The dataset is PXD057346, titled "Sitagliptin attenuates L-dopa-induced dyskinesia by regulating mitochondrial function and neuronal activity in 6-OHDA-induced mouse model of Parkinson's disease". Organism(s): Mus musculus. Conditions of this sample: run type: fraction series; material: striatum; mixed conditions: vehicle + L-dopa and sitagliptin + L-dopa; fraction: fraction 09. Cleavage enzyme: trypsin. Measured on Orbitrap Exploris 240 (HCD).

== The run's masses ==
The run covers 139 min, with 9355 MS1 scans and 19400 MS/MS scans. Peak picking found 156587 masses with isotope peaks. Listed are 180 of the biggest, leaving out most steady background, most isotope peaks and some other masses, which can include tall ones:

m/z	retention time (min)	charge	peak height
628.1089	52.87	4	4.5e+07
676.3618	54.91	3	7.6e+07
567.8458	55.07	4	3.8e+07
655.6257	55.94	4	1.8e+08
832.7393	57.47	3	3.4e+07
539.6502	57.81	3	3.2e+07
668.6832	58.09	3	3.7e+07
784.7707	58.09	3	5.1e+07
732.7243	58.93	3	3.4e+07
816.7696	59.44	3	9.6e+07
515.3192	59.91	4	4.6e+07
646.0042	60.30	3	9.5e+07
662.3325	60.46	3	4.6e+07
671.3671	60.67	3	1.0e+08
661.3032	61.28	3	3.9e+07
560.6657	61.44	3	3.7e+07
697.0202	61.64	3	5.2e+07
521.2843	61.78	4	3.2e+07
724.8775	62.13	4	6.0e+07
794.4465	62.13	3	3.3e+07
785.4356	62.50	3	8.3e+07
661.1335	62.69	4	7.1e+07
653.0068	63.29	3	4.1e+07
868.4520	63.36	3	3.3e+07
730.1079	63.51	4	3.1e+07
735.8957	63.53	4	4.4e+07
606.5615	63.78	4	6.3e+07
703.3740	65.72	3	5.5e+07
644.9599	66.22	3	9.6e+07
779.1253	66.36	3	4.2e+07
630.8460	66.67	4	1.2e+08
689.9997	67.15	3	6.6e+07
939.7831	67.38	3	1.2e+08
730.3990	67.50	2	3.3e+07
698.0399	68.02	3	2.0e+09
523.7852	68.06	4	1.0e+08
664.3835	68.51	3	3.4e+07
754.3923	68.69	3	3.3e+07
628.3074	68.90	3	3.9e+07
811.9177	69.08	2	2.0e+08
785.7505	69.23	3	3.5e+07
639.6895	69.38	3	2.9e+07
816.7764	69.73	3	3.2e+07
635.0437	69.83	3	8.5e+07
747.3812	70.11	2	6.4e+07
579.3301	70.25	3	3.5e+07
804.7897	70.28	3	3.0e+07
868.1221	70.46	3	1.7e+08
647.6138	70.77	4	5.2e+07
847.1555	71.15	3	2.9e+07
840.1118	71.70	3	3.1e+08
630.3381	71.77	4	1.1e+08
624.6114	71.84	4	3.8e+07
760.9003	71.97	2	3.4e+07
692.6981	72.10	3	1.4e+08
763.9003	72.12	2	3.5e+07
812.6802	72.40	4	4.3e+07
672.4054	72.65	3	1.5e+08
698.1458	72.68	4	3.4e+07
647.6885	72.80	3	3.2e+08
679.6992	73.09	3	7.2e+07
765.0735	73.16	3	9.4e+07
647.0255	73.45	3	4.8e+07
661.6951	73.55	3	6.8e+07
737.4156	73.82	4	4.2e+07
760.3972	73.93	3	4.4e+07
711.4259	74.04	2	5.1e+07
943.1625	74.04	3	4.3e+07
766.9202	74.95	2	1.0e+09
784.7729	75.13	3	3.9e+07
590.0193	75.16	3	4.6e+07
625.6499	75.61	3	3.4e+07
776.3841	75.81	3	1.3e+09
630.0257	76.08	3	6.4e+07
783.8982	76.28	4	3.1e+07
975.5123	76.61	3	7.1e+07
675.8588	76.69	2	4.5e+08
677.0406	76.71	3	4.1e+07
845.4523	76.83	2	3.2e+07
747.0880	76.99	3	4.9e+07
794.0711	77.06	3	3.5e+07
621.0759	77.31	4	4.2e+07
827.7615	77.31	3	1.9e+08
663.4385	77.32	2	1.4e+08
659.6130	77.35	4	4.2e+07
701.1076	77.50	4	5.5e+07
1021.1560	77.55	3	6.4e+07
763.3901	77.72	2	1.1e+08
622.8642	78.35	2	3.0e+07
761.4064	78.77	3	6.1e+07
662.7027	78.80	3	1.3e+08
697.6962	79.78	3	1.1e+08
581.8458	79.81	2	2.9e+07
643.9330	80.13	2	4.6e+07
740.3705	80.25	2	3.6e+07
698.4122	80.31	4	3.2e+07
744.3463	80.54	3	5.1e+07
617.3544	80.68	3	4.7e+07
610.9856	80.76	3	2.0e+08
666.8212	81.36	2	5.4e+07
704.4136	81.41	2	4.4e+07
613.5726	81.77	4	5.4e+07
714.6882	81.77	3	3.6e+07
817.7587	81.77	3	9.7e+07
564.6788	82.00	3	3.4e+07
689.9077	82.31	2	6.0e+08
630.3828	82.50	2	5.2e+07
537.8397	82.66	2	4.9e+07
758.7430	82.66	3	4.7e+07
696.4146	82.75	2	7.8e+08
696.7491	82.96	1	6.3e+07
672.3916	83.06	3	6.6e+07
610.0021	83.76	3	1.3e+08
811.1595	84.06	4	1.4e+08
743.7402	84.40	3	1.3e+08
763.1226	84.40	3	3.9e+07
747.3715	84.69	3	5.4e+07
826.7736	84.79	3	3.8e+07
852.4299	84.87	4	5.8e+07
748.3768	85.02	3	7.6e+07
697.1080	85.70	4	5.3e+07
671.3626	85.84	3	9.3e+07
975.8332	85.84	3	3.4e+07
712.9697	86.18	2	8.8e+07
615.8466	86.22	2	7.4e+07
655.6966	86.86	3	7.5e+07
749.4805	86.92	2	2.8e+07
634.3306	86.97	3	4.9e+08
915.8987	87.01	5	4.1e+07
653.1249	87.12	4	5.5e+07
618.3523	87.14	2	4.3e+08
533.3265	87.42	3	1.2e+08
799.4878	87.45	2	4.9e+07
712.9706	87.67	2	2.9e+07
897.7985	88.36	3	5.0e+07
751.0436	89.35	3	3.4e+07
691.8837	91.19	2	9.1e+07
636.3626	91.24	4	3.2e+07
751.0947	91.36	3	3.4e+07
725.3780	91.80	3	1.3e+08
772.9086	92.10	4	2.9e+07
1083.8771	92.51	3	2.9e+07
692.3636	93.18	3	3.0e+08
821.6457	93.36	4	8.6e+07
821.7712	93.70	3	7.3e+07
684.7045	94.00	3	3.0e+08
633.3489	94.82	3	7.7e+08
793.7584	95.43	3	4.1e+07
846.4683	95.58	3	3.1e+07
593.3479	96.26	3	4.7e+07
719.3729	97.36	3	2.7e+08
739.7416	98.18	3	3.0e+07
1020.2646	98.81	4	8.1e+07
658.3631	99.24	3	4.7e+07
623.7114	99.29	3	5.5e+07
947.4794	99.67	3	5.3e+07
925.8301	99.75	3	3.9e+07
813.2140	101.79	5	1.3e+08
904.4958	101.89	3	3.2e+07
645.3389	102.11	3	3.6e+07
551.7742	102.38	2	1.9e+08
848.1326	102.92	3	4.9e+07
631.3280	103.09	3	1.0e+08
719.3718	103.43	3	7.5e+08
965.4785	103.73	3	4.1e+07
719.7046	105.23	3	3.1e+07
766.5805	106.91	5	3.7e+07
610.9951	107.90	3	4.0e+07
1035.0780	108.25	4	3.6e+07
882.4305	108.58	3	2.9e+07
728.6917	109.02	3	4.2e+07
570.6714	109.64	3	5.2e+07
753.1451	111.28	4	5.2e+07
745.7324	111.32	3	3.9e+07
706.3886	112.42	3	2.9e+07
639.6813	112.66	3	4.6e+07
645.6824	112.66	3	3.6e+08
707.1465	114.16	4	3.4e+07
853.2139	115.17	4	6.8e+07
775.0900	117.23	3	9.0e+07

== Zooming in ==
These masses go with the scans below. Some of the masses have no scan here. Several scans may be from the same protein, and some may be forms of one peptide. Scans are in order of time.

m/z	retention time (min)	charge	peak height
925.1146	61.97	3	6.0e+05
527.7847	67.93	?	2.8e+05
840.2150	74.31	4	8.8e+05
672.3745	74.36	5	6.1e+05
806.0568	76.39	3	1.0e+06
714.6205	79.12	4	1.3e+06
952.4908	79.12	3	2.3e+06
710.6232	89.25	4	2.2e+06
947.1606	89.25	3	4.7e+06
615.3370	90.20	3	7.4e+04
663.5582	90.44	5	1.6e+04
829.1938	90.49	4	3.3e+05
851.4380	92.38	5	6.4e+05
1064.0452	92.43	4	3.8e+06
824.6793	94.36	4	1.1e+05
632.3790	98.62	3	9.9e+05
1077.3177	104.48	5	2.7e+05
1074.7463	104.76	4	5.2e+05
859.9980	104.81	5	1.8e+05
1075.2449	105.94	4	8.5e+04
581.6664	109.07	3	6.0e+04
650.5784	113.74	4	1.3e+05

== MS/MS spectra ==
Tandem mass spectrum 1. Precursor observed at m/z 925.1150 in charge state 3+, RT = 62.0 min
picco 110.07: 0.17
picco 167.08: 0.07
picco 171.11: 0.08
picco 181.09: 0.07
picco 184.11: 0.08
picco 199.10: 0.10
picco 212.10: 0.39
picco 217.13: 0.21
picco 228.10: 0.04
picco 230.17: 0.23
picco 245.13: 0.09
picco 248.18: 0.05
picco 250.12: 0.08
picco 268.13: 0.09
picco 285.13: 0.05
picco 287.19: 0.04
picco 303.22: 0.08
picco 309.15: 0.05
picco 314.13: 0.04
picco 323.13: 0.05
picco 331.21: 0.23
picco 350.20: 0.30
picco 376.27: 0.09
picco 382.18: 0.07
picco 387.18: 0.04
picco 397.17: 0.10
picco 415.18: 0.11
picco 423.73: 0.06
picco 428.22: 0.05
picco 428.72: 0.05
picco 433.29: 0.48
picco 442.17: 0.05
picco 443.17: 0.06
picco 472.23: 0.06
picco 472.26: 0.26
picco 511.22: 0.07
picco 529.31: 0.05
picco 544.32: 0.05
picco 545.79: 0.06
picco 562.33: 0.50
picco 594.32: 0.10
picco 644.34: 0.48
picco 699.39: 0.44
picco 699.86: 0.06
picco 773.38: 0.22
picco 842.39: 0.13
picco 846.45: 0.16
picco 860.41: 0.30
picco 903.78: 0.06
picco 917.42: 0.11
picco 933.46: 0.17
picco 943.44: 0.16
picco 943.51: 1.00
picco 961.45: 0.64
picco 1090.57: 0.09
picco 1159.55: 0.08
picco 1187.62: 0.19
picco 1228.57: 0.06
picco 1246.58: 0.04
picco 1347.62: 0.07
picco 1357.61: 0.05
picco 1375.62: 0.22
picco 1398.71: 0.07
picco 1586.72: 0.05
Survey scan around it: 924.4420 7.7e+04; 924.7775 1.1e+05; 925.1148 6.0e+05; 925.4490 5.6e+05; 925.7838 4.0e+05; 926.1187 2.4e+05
Rank 1: [TMT6plex]-TPTDESTPTSEPNPFPFHEGK[TMT6plex]
Assignment confidence: 99%
Source protein: 480-kDa ankyrinG (Ank3, W6PPR4)
Fragment assignments:
  376.27 y1
  433.29 y2
  562.33 y3
  699.39 y4
  350.20 y4^2
  846.45 y5
  423.73 y5^2
  943.51 y6
  472.26 y6^2
  1090.57 y7
  545.79 y7^2
  1187.62 y8
  594.32 y8^2
  1398.71 y10
  699.86 y10^2
  331.21 b1
  529.31 b3
  644.34 b4
  773.38 b5
  860.41 b6
  961.45 b7
  1159.55 b9
  1246.58 b10
  1375.62 b11
  1586.72 b13
  544.32 y3-H2O
  842.39 b6-H2O
  943.44 b7-H2O
  1228.57 b10-H2O
  1357.61 b11-H2O
  303.22 a1
  933.46 a7
  1347.62 a11
  171.11 internal-PT-CO
  181.09 internal-PT-H2O
  184.11 internal-PN-CO
  199.10 internal-PT
  212.10 internal-PN
  217.13 internal-PF-CO
  245.13 internal-PF
  285.13 internal-FH
  309.15 internal-PNP
  314.13 internal-PTD
  382.18 internal-PFH
  387.18 internal-STPT
  415.18 internal-ESTP
  443.17 internal-PTDE
  511.22 internal-PFHE
  110.07 immonium H
  230.17 intact tag

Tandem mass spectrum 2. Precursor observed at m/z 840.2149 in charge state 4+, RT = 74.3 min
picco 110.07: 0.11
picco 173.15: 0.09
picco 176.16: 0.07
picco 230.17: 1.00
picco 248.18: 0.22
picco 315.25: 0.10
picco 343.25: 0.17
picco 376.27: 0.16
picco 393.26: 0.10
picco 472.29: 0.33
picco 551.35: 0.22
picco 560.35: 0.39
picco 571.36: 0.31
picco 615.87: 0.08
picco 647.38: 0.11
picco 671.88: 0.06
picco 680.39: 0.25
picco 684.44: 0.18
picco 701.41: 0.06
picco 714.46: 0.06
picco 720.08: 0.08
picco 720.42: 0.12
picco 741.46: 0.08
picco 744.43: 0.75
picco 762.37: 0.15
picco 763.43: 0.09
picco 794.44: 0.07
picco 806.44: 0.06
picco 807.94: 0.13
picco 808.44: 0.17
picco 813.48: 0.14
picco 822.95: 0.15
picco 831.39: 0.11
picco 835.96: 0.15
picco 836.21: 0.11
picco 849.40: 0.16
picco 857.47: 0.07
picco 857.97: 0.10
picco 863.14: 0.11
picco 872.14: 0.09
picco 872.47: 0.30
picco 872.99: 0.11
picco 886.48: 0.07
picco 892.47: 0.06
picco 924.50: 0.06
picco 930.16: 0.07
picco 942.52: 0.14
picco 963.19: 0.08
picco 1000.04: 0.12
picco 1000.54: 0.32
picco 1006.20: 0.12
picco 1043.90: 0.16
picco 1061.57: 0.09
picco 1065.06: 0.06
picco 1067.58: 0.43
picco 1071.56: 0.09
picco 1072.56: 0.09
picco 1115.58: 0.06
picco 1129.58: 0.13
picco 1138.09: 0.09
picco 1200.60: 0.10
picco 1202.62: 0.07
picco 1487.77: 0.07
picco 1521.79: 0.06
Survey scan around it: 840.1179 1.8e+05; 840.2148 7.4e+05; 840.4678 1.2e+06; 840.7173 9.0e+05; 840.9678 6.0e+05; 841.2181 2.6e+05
Rank 1: [TMT6plex]-LEVIEEEEGK[TMT6plex]VGLDEEK[TMT6plex]PSPSK[TMT6plex]
Assignment confidence: 99%
Source protein: 480-kDa ankyrinG (Ank3, W6PPR4)
Fragment assignments:
  376.27 y1
  560.35 y3
  647.38 y4
  744.43 y5
  551.35 y6^2
  615.87 y7^2
  680.39 y8^2
  794.44 y10^2
  822.95 y11^2
  720.08 y14^3
  343.25 b1
  472.29 b2
  571.36 b3
  684.44 b4
  813.48 b5
  942.52 b6
  1071.56 b7
  1200.60 b8
  807.94 b10^2
  857.47 b11^2
  1000.04 b14^2
  872.14 b17^3
  924.50 b6-H2O
  315.25 a1
  835.96 p-NH3^4
  230.17 intact tag
  720.42 y14^3 iso1
  808.44 b10^2 iso1
  836.21 p-NH3^4 iso1
  857.97 b11^2 iso1
  1072.56 b7 iso1

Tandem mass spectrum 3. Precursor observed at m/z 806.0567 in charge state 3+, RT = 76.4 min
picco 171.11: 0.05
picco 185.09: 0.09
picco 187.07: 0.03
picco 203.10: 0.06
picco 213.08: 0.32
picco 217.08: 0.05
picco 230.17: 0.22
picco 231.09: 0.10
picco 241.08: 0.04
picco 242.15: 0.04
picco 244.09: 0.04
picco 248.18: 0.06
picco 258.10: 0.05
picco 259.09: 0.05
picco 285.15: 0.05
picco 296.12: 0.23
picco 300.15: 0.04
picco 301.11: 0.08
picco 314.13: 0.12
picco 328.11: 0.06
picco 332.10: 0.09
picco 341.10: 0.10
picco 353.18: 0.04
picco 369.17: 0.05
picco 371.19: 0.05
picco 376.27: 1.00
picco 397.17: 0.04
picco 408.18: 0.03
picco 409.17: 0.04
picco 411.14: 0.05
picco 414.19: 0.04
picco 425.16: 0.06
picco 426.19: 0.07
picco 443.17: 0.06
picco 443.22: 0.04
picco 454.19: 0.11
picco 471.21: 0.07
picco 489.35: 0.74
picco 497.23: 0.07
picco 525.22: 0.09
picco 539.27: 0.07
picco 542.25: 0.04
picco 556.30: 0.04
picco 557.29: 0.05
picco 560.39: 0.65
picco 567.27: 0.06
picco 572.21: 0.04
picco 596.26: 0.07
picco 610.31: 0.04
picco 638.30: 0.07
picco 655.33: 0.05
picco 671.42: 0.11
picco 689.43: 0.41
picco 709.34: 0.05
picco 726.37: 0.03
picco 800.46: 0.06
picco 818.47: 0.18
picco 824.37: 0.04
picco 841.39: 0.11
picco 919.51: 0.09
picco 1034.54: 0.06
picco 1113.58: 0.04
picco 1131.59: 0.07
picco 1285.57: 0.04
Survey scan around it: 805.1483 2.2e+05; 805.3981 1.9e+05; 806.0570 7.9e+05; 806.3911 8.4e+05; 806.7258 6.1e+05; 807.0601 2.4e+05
Rank 1: IGNEGLAADLTDDPDTEEALK[TMT6plex]
Assignment confidence: 99%
Source protein: Striatin-3 (Strn3, Q9ERG2)
Fragment assignments:
  376.27 y1
  489.35 y2
  560.39 y3
  689.43 y4
  818.47 y5
  919.51 y6
  1034.54 y7
  1131.59 y8
  171.11 b2
  285.15 b3
  414.19 b4
  471.21 b5
  655.33 b7
  726.37 b8
  841.39 b9
  1285.57 b13
  671.42 y4-H2O
  800.46 y5-H2O
  1113.58 y8-H2O
  557.29 y8-H2O^2
  397.17 b4-NH3
  454.19 b5-NH3
  567.27 b6-NH3
  638.30 b7-NH3
  709.34 b8-NH3
  824.37 b9-NH3
  443.22 a5
  185.09 internal-DP-CO
  187.07 internal-EG
  203.10 internal-TE-CO
  213.08 internal-DP
  217.08 internal-TD
  231.09 internal-TE
  241.08 internal-EE-H2O
  242.15 internal-GLA
  244.09 internal-NE
  258.10 internal-AAD
  259.09 internal-EE
  296.12 internal-PDT-H2O
  300.15 internal-EGL
  301.11 internal-GNE
  314.13 internal-PDT
  328.11 internal-DDP
  332.10 internal-TDD
  371.19 internal-EGLA
  443.17 internal-PDTE
  572.21 internal-PDTEE
  230.17 intact tag

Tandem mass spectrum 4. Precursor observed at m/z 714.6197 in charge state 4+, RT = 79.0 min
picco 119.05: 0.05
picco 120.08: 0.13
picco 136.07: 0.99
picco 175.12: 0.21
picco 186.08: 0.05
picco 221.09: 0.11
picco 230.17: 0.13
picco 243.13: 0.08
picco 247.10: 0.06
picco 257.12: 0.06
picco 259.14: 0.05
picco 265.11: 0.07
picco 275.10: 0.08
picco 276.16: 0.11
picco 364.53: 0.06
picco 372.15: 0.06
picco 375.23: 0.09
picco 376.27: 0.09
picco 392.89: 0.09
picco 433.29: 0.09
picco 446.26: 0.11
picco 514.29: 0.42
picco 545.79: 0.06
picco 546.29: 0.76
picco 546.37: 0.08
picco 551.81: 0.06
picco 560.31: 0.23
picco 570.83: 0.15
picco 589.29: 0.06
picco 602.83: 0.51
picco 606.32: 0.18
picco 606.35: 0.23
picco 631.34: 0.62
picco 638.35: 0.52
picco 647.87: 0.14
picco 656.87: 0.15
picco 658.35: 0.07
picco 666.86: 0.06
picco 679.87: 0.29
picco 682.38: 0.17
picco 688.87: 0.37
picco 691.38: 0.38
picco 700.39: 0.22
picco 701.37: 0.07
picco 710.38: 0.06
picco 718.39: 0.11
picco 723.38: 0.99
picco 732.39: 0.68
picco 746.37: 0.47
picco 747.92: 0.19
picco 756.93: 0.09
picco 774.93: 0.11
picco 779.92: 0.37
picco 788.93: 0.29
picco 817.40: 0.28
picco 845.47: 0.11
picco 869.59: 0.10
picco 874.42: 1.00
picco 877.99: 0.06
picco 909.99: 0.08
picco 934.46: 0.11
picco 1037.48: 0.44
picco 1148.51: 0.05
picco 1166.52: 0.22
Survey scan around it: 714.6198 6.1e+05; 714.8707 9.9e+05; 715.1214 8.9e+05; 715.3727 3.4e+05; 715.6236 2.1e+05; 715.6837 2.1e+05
Rank 1: [TMT6plex]-K[TMT6plex]NQM[Oxidation]DIATSLLEYGADANAVTR
Assignment confidence: 99%
Source protein: 480-kDa ankyrinG (Ank3, W6PPR4)
Fragment assignments:
  175.12 y1
  276.16 y2
  375.23 y3
  446.26 y4
  560.31 y5
  631.34 y6
  746.37 y7
  817.40 y8
  874.42 y9
  1037.48 y10
  1166.52 y11
  546.29 b5^2
  602.83 b6^2
  638.35 b7^2
  688.87 b8^2
  732.39 b9^2
  788.93 b10^2
  845.47 b11^2
  909.99 b12^2
  259.14 y2-NH3
  1148.51 y11-H2O
  679.87 b8-H2O^2
  723.38 b9-H2O^2
  779.92 b10-H2O^2
  186.08 internal-AN
  221.09 internal-YG
  243.13 internal-LE
  257.12 internal-ANA
  372.15 internal-ADAN
  136.07 immonium Y
  230.17 intact tag

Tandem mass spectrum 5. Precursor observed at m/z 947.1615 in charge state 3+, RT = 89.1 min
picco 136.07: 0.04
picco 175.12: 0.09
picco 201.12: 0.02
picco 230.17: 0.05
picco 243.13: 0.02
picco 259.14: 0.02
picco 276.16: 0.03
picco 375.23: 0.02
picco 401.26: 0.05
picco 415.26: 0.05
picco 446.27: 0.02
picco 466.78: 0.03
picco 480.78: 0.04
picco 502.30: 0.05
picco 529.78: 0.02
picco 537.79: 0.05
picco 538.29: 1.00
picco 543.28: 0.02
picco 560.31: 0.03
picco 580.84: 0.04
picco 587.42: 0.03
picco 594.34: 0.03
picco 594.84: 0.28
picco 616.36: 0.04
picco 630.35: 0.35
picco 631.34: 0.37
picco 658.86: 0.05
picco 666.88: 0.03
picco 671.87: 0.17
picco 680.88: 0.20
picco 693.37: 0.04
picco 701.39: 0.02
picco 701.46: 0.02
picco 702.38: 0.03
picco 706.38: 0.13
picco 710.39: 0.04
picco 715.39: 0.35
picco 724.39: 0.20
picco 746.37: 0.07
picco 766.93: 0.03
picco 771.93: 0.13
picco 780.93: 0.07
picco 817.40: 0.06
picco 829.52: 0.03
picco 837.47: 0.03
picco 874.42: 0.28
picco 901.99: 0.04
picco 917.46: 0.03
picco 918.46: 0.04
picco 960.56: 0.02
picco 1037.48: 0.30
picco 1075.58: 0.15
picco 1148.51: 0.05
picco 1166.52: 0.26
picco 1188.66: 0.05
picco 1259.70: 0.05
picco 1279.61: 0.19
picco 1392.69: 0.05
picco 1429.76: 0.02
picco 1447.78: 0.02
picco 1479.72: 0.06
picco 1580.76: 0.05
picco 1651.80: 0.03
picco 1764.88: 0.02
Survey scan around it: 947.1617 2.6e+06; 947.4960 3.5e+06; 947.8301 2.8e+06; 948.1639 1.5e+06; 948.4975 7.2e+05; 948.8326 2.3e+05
Against scan 4, the neutral mass is about 15.99 Da lighter. Recurring here: scan 4's y4, y5, y6, y7, y8, y9, y10 and y11. Shifted by that mass, divided by the ion's charge: that scan's b5^2 to 538.29, b6^2 to 594.84, b7^2 to 630.35, b8^2 to 680.88, b9^2 to 724.39.
Rank 1: [TMT6plex]-K[TMT6plex]NQMDIATSLLEYGADANAVTR
Assignment confidence: 99%
Source protein: 480-kDa ankyrinG (Ank3, W6PPR4)
Fragment assignments:
  175.12 y1
  276.16 y2
  375.23 y3
  446.27 y4
  560.31 y5
  631.34 y6
  746.37 y7
  817.40 y8
  874.42 y9
  1037.48 y10
  1166.52 y11
  1279.61 y12
  1392.69 y13
  1479.72 y14
  1580.76 y15
  1651.80 y16
  1764.88 y17
  587.42 b1
  701.46 b2
  829.52 b3
  415.26 b3^2
  960.56 b4
  480.78 b4^2
  1075.58 b5
  538.29 b5^2
  1188.66 b6
  594.84 b6^2
  1259.70 b7
  630.35 b7^2
  680.88 b8^2
  1447.78 b9
  724.39 b9^2
  780.93 b10^2
  837.47 b11^2
  901.99 b12^2
  259.14 y2-NH3
  543.28 y5-NH3
  1148.51 y11-H2O
  529.78 b5-NH3^2
  671.87 b8-H2O^2
  1429.76 b9-H2O
  715.39 b9-H2O^2
  771.93 b10-H2O^2
  201.12 internal-SL
  243.13 internal-LE
  136.07 immonium Y
  230.17 intact tag

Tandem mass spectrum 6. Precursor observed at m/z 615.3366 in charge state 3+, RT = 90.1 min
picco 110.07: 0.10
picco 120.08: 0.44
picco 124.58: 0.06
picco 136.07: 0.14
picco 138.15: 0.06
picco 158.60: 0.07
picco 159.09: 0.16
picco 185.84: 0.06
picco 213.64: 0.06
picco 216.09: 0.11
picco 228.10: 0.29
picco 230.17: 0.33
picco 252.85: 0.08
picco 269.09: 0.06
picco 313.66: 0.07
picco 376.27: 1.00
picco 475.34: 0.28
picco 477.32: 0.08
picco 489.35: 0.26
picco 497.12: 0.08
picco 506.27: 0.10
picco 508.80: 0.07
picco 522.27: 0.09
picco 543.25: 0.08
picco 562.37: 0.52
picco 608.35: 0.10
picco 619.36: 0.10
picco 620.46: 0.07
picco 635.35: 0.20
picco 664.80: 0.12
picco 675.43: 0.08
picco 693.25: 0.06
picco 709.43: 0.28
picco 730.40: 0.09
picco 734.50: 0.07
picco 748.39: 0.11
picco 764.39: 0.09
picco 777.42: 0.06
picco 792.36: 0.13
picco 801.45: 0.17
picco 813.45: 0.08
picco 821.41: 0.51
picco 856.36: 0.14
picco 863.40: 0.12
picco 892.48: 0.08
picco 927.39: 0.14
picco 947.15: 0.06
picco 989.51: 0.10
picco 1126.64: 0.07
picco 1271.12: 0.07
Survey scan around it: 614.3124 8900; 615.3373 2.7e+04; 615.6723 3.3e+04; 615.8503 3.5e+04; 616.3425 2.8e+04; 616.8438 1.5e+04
Rank 1: unknown

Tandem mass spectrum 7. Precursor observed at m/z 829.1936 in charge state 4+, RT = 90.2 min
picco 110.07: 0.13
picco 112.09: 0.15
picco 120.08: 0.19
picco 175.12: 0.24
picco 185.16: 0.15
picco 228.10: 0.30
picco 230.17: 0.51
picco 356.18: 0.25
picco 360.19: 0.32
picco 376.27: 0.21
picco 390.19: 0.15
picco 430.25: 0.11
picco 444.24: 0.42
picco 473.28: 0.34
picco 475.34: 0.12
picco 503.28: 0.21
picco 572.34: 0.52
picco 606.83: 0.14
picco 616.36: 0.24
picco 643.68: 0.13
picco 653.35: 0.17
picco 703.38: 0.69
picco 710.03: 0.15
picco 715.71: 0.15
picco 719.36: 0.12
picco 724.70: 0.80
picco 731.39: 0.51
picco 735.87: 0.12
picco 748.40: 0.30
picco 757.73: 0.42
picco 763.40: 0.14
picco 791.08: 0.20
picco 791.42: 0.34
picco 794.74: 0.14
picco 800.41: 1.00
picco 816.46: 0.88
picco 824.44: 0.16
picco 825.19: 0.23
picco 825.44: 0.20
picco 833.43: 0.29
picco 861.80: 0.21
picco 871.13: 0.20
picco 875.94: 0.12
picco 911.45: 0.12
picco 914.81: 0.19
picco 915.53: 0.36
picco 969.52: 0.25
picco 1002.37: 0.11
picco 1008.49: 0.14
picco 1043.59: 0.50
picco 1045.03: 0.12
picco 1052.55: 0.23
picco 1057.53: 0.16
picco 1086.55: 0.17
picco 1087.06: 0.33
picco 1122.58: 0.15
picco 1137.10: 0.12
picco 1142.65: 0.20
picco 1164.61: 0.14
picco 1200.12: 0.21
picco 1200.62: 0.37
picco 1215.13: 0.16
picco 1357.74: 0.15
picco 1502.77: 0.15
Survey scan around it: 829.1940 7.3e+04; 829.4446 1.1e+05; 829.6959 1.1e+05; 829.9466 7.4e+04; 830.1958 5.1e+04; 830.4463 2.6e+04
Rank 1: [TMT6plex]-C[Carbamidomethyl]LLDRVPEEEK[TMT6plex]ETNVQVLMVLGAGR
Assignment confidence: 99%
Source protein: Protein arginine N-methyltransferase 5 (Prmt5, Q8CIG8)
Fragment assignments:
  175.12 y1
  360.19 y4
  473.28 y5
  572.34 y6
  703.38 y7
  816.46 y8
  915.53 y9
  1043.59 y10
  1142.65 y11
  1357.74 y13
  1164.61 y19^2
  861.80 y21^3
  390.19 b1
  503.28 b2
  616.36 b3
  731.39 b4
  444.24 b5^2
  606.83 b8^2
  735.87 b10^2
  1086.55 b14^2
  724.70 b14^3
  757.73 b15^3
  1200.12 b16^2
  800.41 b16^3
  833.43 b17^3
  871.13 b18^3
  914.81 b19^3
  969.52 b6-NH3
  112.09 immonium R-NH3
  230.17 intact tag
  1087.06 b14^2 iso1
  1200.62 b16^2 iso1

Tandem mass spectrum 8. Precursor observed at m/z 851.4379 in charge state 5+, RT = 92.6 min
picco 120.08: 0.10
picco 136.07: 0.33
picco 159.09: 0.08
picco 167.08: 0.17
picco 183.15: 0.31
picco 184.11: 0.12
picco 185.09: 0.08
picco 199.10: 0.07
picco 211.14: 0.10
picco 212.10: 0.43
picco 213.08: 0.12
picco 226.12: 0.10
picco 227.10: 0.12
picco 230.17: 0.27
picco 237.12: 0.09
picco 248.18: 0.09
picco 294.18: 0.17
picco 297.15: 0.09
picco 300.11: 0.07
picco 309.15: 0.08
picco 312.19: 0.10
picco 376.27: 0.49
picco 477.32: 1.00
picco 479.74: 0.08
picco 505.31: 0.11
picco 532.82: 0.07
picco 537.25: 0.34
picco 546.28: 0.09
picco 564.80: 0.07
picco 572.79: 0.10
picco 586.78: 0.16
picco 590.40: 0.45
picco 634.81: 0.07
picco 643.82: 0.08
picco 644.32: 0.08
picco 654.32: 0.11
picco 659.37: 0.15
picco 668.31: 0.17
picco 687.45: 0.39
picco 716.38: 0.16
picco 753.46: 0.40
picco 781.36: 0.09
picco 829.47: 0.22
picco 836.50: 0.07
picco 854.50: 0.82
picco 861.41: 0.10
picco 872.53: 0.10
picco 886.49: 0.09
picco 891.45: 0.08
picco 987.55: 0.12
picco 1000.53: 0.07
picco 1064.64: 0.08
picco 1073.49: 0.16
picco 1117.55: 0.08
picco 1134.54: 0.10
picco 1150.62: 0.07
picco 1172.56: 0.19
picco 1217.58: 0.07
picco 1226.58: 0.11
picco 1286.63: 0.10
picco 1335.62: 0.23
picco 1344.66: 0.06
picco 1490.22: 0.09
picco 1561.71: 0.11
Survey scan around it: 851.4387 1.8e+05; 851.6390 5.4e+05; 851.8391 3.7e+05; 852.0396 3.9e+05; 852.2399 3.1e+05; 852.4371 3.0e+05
Rank 1: PDSWDK[TMT6plex]DVYPEPPSRTPAPSPQTSLPNPITYLTK[TMT6plex]
Assignment confidence: 90%
Source protein: NADH dehydrogenase [ubiquinone] 1 beta subcomplex subunit 10 (Ndufb10, Q9DCS9)
Fragment assignments:
  376.27 y1
  477.32 y2
  590.40 y3
  753.46 y4
  854.50 y5
  1064.64 y7
  532.82 y7^2
  213.08 b2
  300.11 b3
  479.74 b6^2
  1073.49 b7
  537.25 b7^2
  1172.56 b8
  586.78 b8^2
  1335.62 b9
  668.31 b9^2
  1561.71 b11
  781.36 b11^2
  1134.54 b18^2
  1226.58 b20^2
  836.50 y5-H2O
  1217.58 b20-H2O^2
  185.09 a2
  183.15 internal-LP-CO
  184.11 internal-PN-CO
  199.10 internal-TP
  211.14 internal-LP
  212.10 internal-PN
  226.12 internal-PQ
  227.10 internal-PE
  294.18 internal-PIT-H2O
  309.15 internal-PNP
  312.19 internal-PIT
  659.37 internal-WDK[TMT6plex]
  136.07 immonium Y
  159.09 immonium W
  230.17 intact tag

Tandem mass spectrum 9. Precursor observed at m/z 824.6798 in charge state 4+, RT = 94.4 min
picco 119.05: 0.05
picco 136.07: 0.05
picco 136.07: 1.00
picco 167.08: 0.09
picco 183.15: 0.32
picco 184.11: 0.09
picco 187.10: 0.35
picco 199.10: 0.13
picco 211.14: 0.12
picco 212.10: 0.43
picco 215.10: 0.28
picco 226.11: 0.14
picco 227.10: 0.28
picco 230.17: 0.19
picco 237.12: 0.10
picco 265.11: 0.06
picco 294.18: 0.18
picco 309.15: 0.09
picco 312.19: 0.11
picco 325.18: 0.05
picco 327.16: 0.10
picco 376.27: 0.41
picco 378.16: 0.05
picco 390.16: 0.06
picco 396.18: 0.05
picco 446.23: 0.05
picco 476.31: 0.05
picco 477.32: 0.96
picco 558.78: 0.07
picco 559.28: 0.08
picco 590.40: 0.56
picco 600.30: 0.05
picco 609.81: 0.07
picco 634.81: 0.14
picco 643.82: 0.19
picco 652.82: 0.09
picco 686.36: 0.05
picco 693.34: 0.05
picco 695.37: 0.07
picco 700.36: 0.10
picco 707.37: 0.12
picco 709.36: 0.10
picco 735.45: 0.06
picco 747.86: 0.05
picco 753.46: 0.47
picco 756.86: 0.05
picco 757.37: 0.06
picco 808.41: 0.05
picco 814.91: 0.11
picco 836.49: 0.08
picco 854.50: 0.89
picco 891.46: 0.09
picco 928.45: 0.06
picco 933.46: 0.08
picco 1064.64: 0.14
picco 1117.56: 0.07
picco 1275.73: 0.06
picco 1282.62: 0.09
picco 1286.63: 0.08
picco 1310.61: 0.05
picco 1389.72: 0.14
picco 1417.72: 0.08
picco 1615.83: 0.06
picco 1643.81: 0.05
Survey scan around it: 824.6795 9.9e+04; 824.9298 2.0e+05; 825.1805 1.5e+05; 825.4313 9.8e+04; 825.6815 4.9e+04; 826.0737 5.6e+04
Relative to scan 8, the neutral mass is about 957.46 Da lighter. Recurring here: that scan's y1, y2, y3, y4, y5 and y7. Shifted by that mass, divided by the ion's charge: scan 8's b8 to 215.10 (b2 here), b9 to 378.16 (b3 here), b20^2 to 747.86 (b14^2 here).
Rank 1: DVYPEPPSRTPAPSPQTSLPNPITYLTK[TMT6plex]
Assignment confidence: 90%
Source protein: NADH dehydrogenase [ubiquinone] 1 beta subcomplex subunit 10 (Ndufb10, Q9DCS9)
Fragment assignments:
  376.27 y1
  477.32 y2
  590.40 y3
  753.46 y4
  854.50 y5
  1064.64 y7
  1275.73 y9
  215.10 b2
  378.16 b3
  1310.61 b12
  747.86 b14^2
  735.45 y4-H2O
  836.49 y5-H2O
  187.10 a2
  1282.62 a12
  183.15 internal-LP-CO
  184.11 internal-PN-CO
  199.10 internal-TP
  211.14 internal-LP
  212.10 internal-PN
  226.11 internal-PQ
  227.10 internal-PE
  237.12 internal-TY-CO
  265.11 internal-TY
  294.18 internal-PIT-H2O
  309.15 internal-PNP
  312.19 internal-PIT
  325.18 internal-LPN
  327.16 internal-PQT
  390.16 internal-YPE
  136.07 immonium Y
  230.17 intact tag

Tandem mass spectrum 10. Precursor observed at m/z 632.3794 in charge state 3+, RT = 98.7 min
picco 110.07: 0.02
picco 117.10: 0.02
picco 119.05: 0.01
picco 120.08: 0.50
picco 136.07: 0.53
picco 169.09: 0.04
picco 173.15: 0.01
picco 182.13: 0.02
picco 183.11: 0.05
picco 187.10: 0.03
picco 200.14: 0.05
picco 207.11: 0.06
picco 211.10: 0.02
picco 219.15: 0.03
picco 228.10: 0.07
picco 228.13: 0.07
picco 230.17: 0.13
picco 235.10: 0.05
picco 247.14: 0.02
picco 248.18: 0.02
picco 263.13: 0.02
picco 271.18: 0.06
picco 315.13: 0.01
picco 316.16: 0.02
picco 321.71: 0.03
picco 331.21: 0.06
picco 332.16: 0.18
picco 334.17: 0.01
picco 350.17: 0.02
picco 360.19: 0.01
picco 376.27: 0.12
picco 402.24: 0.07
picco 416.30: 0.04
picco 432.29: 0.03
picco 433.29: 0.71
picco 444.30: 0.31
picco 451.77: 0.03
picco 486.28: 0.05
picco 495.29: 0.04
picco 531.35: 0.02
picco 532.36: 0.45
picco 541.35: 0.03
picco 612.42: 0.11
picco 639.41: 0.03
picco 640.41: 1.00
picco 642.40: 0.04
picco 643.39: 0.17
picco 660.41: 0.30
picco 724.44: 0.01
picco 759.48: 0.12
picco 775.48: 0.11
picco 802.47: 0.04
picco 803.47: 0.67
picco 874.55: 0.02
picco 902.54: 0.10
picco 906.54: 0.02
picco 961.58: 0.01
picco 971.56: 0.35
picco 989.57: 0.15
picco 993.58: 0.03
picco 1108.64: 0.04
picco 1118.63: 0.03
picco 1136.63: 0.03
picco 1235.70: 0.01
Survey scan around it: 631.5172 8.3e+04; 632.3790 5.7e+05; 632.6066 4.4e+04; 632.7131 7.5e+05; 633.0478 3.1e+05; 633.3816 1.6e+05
Rank 1: [TMT6plex]-TLPVYVSFVQVGK[TMT6plex]
Assignment confidence: 99%
Source protein: 480-kDa ankyrinG (Ank3, W6PPR4)
Fragment assignments:
  376.27 y1
  433.29 y2
  532.36 y3
  660.41 y4
  759.48 y5
  906.54 y6
  993.58 y7
  331.21 b1
  444.30 b2
  541.35 b3
  640.41 b4
  803.47 b5
  902.54 b6
  989.57 b7
  1136.63 b8
  1235.70 b9
  642.40 y4-H2O
  643.39 y4-NH3
  971.56 b7-H2O
  1118.63 b8-H2O
  416.30 a2
  612.42 a4
  775.48 a5
  874.55 a6
  961.58 a7
  1108.64 a8
  169.09 internal-VS-H2O
  187.10 internal-VS
  200.14 internal-VQ-CO
  207.11 internal-SF-CO
  219.15 internal-FV-CO
  228.13 internal-VQ
  235.10 internal-SF
  247.14 internal-FV
  263.13 internal-VY
  316.16 internal-VSF-H2O
  332.16 internal-YVS-H2O
  334.17 internal-VSF
  350.17 internal-YVS
  360.19 internal-PVY
  120.08 immonium F
  136.07 immonium Y
  230.17 intact tag

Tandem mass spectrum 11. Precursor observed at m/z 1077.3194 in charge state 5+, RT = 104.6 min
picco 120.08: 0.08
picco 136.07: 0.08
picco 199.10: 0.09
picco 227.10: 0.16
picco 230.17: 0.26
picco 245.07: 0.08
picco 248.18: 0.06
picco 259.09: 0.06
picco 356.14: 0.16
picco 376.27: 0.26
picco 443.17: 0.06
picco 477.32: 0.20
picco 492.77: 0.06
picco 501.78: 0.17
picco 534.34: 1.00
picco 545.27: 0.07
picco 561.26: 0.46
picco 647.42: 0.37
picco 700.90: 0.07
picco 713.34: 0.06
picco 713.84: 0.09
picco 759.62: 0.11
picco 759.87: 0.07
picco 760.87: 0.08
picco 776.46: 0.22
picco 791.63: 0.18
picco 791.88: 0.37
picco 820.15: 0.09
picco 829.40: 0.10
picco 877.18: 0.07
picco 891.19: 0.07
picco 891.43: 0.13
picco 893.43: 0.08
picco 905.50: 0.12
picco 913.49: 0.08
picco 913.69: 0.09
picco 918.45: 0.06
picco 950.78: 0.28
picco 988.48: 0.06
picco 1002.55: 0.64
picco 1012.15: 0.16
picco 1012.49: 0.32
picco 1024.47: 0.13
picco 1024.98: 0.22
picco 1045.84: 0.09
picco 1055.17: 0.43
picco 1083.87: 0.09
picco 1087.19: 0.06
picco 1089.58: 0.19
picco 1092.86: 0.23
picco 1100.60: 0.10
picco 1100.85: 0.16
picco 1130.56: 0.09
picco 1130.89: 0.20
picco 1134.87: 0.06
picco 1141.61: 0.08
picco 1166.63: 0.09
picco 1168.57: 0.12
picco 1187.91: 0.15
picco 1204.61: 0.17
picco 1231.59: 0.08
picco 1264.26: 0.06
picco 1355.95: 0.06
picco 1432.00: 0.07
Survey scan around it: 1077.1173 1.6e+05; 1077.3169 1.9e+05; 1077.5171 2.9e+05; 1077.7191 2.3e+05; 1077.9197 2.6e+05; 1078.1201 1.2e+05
Rank 1: [TMT6plex]-SEN[Deamidated]GETWK[TMT6plex]EHQFDSK[TMT6plex]NEDLAELLNGMDEELDSPEELGTK[TMT6plex] picked at isotope +1
Assignment confidence: 65%
Other possibilities: [TMT6plex]-SEN[Deamidated]GETWK[TMT6plex]EHQFDSK[TMT6plex]NEDLAELLN[Deamidated]GMDEELDSPEELGTK[TMT6plex], probability 20%; none of these, probability 15%
Source protein: 480-kDa ankyrinG (Ank3, W6PPR4)
Fragment assignments for the leading candidate:
  376.27 y1
  477.32 y2
  534.34 y3
  647.42 y4
  776.46 y5
  905.50 y6
  1002.55 y7
  501.78 y7^2
  1089.58 y8
  1204.61 y9
  561.26 b3
  760.87 b9^2
  829.40 b10^2
  893.43 b11^2
  1024.47 b13^2
  950.78 b18^3
  988.48 b19^3
  1012.15 b20^3
  1055.17 b21^3
  1092.86 b22^3
  1130.56 b23^3
  1168.57 b24^3
  492.77 y7-H2O^2
  199.10 internal-PE-CO
  227.10 internal-PE
  245.07 internal-EN[Deamidated]
  259.09 internal-EE
  356.14 internal-PEE
  443.17 internal-SPEE
  120.08 immonium F
  230.17 intact tag
  1012.49 b20^3 iso1
  1024.98 b13^2 iso1
  1130.89 b23^3 iso1

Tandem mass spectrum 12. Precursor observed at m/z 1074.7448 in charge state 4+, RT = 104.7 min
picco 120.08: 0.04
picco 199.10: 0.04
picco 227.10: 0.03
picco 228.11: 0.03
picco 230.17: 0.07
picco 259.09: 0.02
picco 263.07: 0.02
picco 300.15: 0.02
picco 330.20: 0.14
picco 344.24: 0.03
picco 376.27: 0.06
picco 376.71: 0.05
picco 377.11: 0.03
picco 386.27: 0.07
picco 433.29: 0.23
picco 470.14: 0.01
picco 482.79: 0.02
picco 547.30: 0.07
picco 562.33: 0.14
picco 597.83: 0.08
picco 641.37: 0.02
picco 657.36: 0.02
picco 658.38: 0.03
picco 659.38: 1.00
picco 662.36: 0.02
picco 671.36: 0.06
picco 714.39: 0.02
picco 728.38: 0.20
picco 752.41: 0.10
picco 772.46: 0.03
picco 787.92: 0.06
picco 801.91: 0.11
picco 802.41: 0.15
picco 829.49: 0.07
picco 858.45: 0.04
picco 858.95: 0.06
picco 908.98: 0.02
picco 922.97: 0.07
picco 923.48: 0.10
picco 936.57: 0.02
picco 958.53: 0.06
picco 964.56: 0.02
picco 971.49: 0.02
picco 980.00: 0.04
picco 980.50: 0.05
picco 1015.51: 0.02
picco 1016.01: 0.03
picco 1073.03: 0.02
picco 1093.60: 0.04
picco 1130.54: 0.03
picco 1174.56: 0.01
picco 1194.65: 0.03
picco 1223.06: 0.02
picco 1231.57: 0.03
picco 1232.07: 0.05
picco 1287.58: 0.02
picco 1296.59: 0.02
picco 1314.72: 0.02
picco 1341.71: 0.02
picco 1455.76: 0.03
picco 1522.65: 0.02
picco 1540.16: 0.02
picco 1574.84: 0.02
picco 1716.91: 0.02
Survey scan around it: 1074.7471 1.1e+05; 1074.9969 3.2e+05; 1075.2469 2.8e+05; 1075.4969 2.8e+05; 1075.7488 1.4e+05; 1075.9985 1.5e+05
Rank 1: [TMT6plex]-RPPGDVLETFNFLENADDSDEEENDM[Oxidation]IEGIPEGK[TMT6plex]
Assignment confidence: 99%
Source protein: Striatin-3 (Strn3, Q9ERG2)
Fragment assignments:
  376.27 y1
  433.29 y2
  562.33 y3
  659.38 y4
  330.20 y4^2
  772.46 y5
  829.49 y6
  958.53 y7
  386.27 b1
  752.41 b5
  376.71 b5^2
  964.56 b7
  482.79 b7^2
  1093.60 b8
  547.30 b8^2
  1194.65 b9
  597.83 b9^2
  1341.71 b10
  671.36 b10^2
  1455.76 b11
  728.38 b11^2
  801.91 b12^2
  858.45 b13^2
  922.97 b14^2
  980.00 b15^2
  1015.51 b16^2
  1073.03 b17^2
  1130.54 b18^2
  1231.57 b20^2
  641.37 y4-H2O
  662.36 b10-H2O^2
  971.49 b15-NH3^2
  1223.06 b20-NH3^2
  1287.58 b21-NH3^2
  936.57 a7
  199.10 internal-PE-CO
  227.10 internal-PE
  259.09 internal-EE
  263.07 internal-DM[Oxidation]
  300.15 internal-IEG
  377.11 internal-NDM[Oxidation]
  120.08 immonium F
  230.17 intact tag
  802.41 b12^2 iso1
  858.95 b13^2 iso1
  923.48 b14^2 iso1
  980.50 b15^2 iso1
  1016.01 b16^2 iso1
  1232.07 b20^2 iso1

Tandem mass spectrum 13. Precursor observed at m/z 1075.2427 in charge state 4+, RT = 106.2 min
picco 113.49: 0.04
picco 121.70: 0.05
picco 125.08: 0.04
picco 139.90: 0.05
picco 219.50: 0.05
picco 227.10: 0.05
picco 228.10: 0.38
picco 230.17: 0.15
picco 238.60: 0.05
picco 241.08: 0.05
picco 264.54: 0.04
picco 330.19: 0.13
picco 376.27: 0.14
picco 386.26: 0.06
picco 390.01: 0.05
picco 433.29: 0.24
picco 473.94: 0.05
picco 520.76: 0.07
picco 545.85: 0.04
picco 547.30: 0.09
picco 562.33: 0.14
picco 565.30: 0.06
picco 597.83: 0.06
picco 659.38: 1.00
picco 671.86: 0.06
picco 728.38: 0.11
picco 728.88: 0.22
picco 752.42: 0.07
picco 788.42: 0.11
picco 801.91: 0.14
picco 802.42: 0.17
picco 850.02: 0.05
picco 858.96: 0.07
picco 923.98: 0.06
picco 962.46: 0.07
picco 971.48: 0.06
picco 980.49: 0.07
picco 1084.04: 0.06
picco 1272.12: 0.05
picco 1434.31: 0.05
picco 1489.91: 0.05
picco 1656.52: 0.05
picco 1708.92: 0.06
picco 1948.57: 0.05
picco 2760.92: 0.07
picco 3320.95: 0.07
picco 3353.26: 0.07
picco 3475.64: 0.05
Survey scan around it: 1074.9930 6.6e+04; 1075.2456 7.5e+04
Rank 1: [TMT6plex]-RPPGDVLETFN[Deamidated]FLENADDSDEEENDM[Oxidation]IEGIPEGK[TMT6plex] picked at isotope +1
Assignment confidence: 80%
Other possibilities: none of these, probability 20%
Source protein: Striatin-3 (Strn3, Q9ERG2), if the peptide is right
Fragment assignments:
  376.27 y1
  433.29 y2
  562.33 y3
  659.38 y4
  330.19 y4^2
  386.26 b1
  752.42 b5
  547.30 b8^2
  597.83 b9^2
  728.88 b11^2
  802.42 b12^2
  858.96 b13^2
  980.49 b15^2
  971.48 b15-H2O^2
  227.10 internal-PE
  230.17 intact tag

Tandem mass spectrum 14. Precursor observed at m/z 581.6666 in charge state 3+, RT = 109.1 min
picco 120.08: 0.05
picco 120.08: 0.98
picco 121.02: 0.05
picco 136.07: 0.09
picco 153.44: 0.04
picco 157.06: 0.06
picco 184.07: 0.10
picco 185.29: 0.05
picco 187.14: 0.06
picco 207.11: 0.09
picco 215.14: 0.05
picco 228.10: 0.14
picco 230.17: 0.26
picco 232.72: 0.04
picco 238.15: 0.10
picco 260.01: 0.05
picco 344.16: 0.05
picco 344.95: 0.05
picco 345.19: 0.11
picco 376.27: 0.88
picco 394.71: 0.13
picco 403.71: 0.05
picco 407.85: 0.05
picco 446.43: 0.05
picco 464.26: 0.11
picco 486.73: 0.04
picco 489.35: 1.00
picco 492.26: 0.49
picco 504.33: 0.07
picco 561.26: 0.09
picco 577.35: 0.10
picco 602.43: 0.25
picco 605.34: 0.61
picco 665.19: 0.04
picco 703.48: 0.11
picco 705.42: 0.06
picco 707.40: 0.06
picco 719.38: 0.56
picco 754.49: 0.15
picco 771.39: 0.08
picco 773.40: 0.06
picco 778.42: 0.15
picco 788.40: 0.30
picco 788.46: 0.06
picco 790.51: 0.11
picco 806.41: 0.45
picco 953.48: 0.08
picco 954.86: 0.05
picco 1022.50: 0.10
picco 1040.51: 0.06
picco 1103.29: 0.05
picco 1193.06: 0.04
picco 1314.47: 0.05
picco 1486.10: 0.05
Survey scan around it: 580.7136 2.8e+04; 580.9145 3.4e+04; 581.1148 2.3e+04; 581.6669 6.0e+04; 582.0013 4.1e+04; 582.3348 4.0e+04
Rank 1: [TMT6plex]-DFLNSFSTLLK[TMT6plex]
Assignment confidence: 99%
Source protein: Guanylate cyclase soluble subunit alpha-1 (Gucy1a1, Q9ERL9)
Fragment assignments:
  376.27 y1
  489.35 y2
  602.43 y3
  703.48 y4
  790.51 y5
  345.19 b1
  492.26 b2
  605.34 b3
  719.38 b4
  806.41 b5
  953.48 b6
  1040.51 b7
  788.40 b5-H2O
  1022.50 b7-H2O
  464.26 a2
  577.35 a3
  778.42 a5
  187.14 internal-TL-CO
  215.14 internal-TL
  120.08 immonium F
  230.17 intact tag

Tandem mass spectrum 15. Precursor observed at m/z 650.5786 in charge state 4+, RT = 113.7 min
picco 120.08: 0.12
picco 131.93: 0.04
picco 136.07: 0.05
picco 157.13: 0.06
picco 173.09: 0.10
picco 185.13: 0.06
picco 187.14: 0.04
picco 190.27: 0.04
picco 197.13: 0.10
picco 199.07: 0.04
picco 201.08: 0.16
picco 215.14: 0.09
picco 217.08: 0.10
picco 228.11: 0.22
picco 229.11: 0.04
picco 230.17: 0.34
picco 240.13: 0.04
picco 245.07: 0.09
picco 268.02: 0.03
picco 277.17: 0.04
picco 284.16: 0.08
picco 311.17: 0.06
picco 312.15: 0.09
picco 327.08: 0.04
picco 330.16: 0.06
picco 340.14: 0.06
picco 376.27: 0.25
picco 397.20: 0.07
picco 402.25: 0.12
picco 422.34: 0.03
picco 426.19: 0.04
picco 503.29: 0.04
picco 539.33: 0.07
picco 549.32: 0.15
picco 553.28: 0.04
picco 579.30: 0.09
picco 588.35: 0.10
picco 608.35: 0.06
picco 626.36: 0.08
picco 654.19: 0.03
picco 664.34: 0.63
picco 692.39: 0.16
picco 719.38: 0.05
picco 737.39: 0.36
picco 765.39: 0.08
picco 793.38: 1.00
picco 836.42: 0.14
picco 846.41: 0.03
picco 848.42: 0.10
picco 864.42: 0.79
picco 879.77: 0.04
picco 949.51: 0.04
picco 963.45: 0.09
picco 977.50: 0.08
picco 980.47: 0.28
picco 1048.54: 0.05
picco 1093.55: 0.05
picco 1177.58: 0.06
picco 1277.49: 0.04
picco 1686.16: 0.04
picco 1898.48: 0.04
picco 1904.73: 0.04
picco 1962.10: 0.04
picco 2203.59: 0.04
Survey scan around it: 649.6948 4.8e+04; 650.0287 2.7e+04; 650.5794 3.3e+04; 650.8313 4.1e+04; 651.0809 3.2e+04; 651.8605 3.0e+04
Rank 1: [TMT6plex]-TAFDEAIAELDTLNEE[Dehydrated]SYK[TMT6plex]
Assignment confidence: 50%
Other possibilities: [TMT6plex]-TAFDEAIAELDTLNEES[Dehydrated]YK[TMT6plex], probability 40%
Source protein: 14-3-3 protein beta/alpha (Ywhab, Q9CQV8)
Fragment assignments for the leading candidate:
  376.27 y1
  539.33 y2
  626.36 y3
  737.39 y4
  980.47 y6
  1093.55 y7
  402.25 b2
  549.32 b3
  664.34 b4
  793.38 b5
  864.42 b6
  977.50 b7
  1048.54 b8
  1177.58 b9
  608.35 y3-H2O
  719.38 y4-H2O
  848.42 y5-H2O
  963.45 y6-NH3
  846.41 b6-H2O
  765.39 a5
  836.42 a6
  949.51 a7
  157.13 internal-AI-CO
  173.09 internal-EA-CO
  185.13 internal-AI
  187.14 internal-TL-CO
  197.13 internal-TL-H2O
  199.07 internal-E[Dehydrated]S
  201.08 internal-EA
  215.14 internal-TL
  217.08 internal-DT
  229.11 internal-LD
  245.07 internal-DE
  312.15 internal-LDT-H2O
  330.16 internal-LDT
  120.08 immonium F
  136.07 immonium Y
  230.17 intact tag

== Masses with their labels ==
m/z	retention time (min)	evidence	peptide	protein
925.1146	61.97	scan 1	[TMT6plex]-TPTDESTPTSEPNPFPFHEGK[TMT6plex]	Ank3
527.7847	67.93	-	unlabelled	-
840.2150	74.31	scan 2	[TMT6plex]-LEVIEEEEGK[TMT6plex]VGLDEEK[TMT6plex]PSPSK[TMT6plex]	Ank3
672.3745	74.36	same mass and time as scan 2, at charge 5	[TMT6plex]-LEVIEEEEGK[TMT6plex]VGLDEEK[TMT6plex]PSPSK[TMT6plex]	Ank3
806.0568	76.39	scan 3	IGNEGLAADLTDDPDTEEALK[TMT6plex]	Strn3
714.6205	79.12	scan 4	[TMT6plex]-K[TMT6plex]NQM[Oxidation]DIATSLLEYGADANAVTR	Ank3
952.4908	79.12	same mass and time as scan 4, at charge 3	[TMT6plex]-K[TMT6plex]NQM[Oxidation]DIATSLLEYGADANAVTR	Ank3
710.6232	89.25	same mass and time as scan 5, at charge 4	[TMT6plex]-K[TMT6plex]NQMDIATSLLEYGADANAVTR	Ank3
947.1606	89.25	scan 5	[TMT6plex]-K[TMT6plex]NQMDIATSLLEYGADANAVTR	Ank3
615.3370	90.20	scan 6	unlabelled	-
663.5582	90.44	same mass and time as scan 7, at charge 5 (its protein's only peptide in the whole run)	[TMT6plex]-C[Carbamidomethyl]LLDRVPEEEK[TMT6plex]ETNVQVLMVLGAGR	Prmt5 (rests on one peptide)
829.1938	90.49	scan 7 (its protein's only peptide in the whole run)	[TMT6plex]-C[Carbamidomethyl]LLDRVPEEEK[TMT6plex]ETNVQVLMVLGAGR	Prmt5 (rests on one peptide)
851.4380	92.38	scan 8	PDSWDK[TMT6plex]DVYPEPPSRTPAPSPQTSLPNPITYLTK[TMT6plex]	Ndufb10
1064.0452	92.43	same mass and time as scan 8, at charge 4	PDSWDK[TMT6plex]DVYPEPPSRTPAPSPQTSLPNPITYLTK[TMT6plex]	Ndufb10
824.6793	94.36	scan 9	DVYPEPPSRTPAPSPQTSLPNPITYLTK[TMT6plex]	Ndufb10
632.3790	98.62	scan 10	[TMT6plex]-TLPVYVSFVQVGK[TMT6plex]	Ank3
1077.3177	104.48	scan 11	[TMT6plex]-SEN[Deamidated]GETWK[TMT6plex]EHQFDSK[TMT6plex]NEDLAELLNGMDEELDSPEELGTK[TMT6plex] picked at isotope +1 (modification uncertain)	Ank3
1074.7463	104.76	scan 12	[TMT6plex]-RPPGDVLETFNFLENADDSDEEENDM[Oxidation]IEGIPEGK[TMT6plex]	Strn3
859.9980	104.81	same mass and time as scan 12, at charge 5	[TMT6plex]-RPPGDVLETFNFLENADDSDEEENDM[Oxidation]IEGIPEGK[TMT6plex]	Strn3
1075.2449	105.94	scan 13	[TMT6plex]-RPPGDVLETFN[Deamidated]FLENADDSDEEENDM[Oxidation]IEGIPEGK[TMT6plex] picked at isotope +1 (uncertain)	Strn3, if the peptide is right
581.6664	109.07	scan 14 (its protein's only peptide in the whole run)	[TMT6plex]-DFLNSFSTLLK[TMT6plex]	Gucy1a1 (rests on one peptide)
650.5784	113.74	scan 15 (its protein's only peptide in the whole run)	[TMT6plex]-TAFDEAIAELDTLNEE[Dehydrated]SYK[TMT6plex] (site uncertain)	Ywhab (rests on one peptide)

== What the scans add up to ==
- Scans 1, 2, 4, 5, 10 and 11: 5 peptides of 480-kDa ankyrinG (Ank3, W6PPR4). These scans cover residues 641-662, 1082-1120, 3071-3083, 3435-3456 and 3560-3580 of its 4332 residues.
- Scans 3 and 12: 2 peptides of Striatin-3 (Strn3, Q9ERG2). These scans cover residues 239-272 and 282-302 of its 796 residues. Scan 13 may belong here too.
- Scans 8 and 9: 2 peptides of NADH dehydrogenase [ubiquinone] 1 beta subcomplex subunit 10 (Ndufb10, Q9DCS9). These scans cover residues 2-35 of its 176 residues.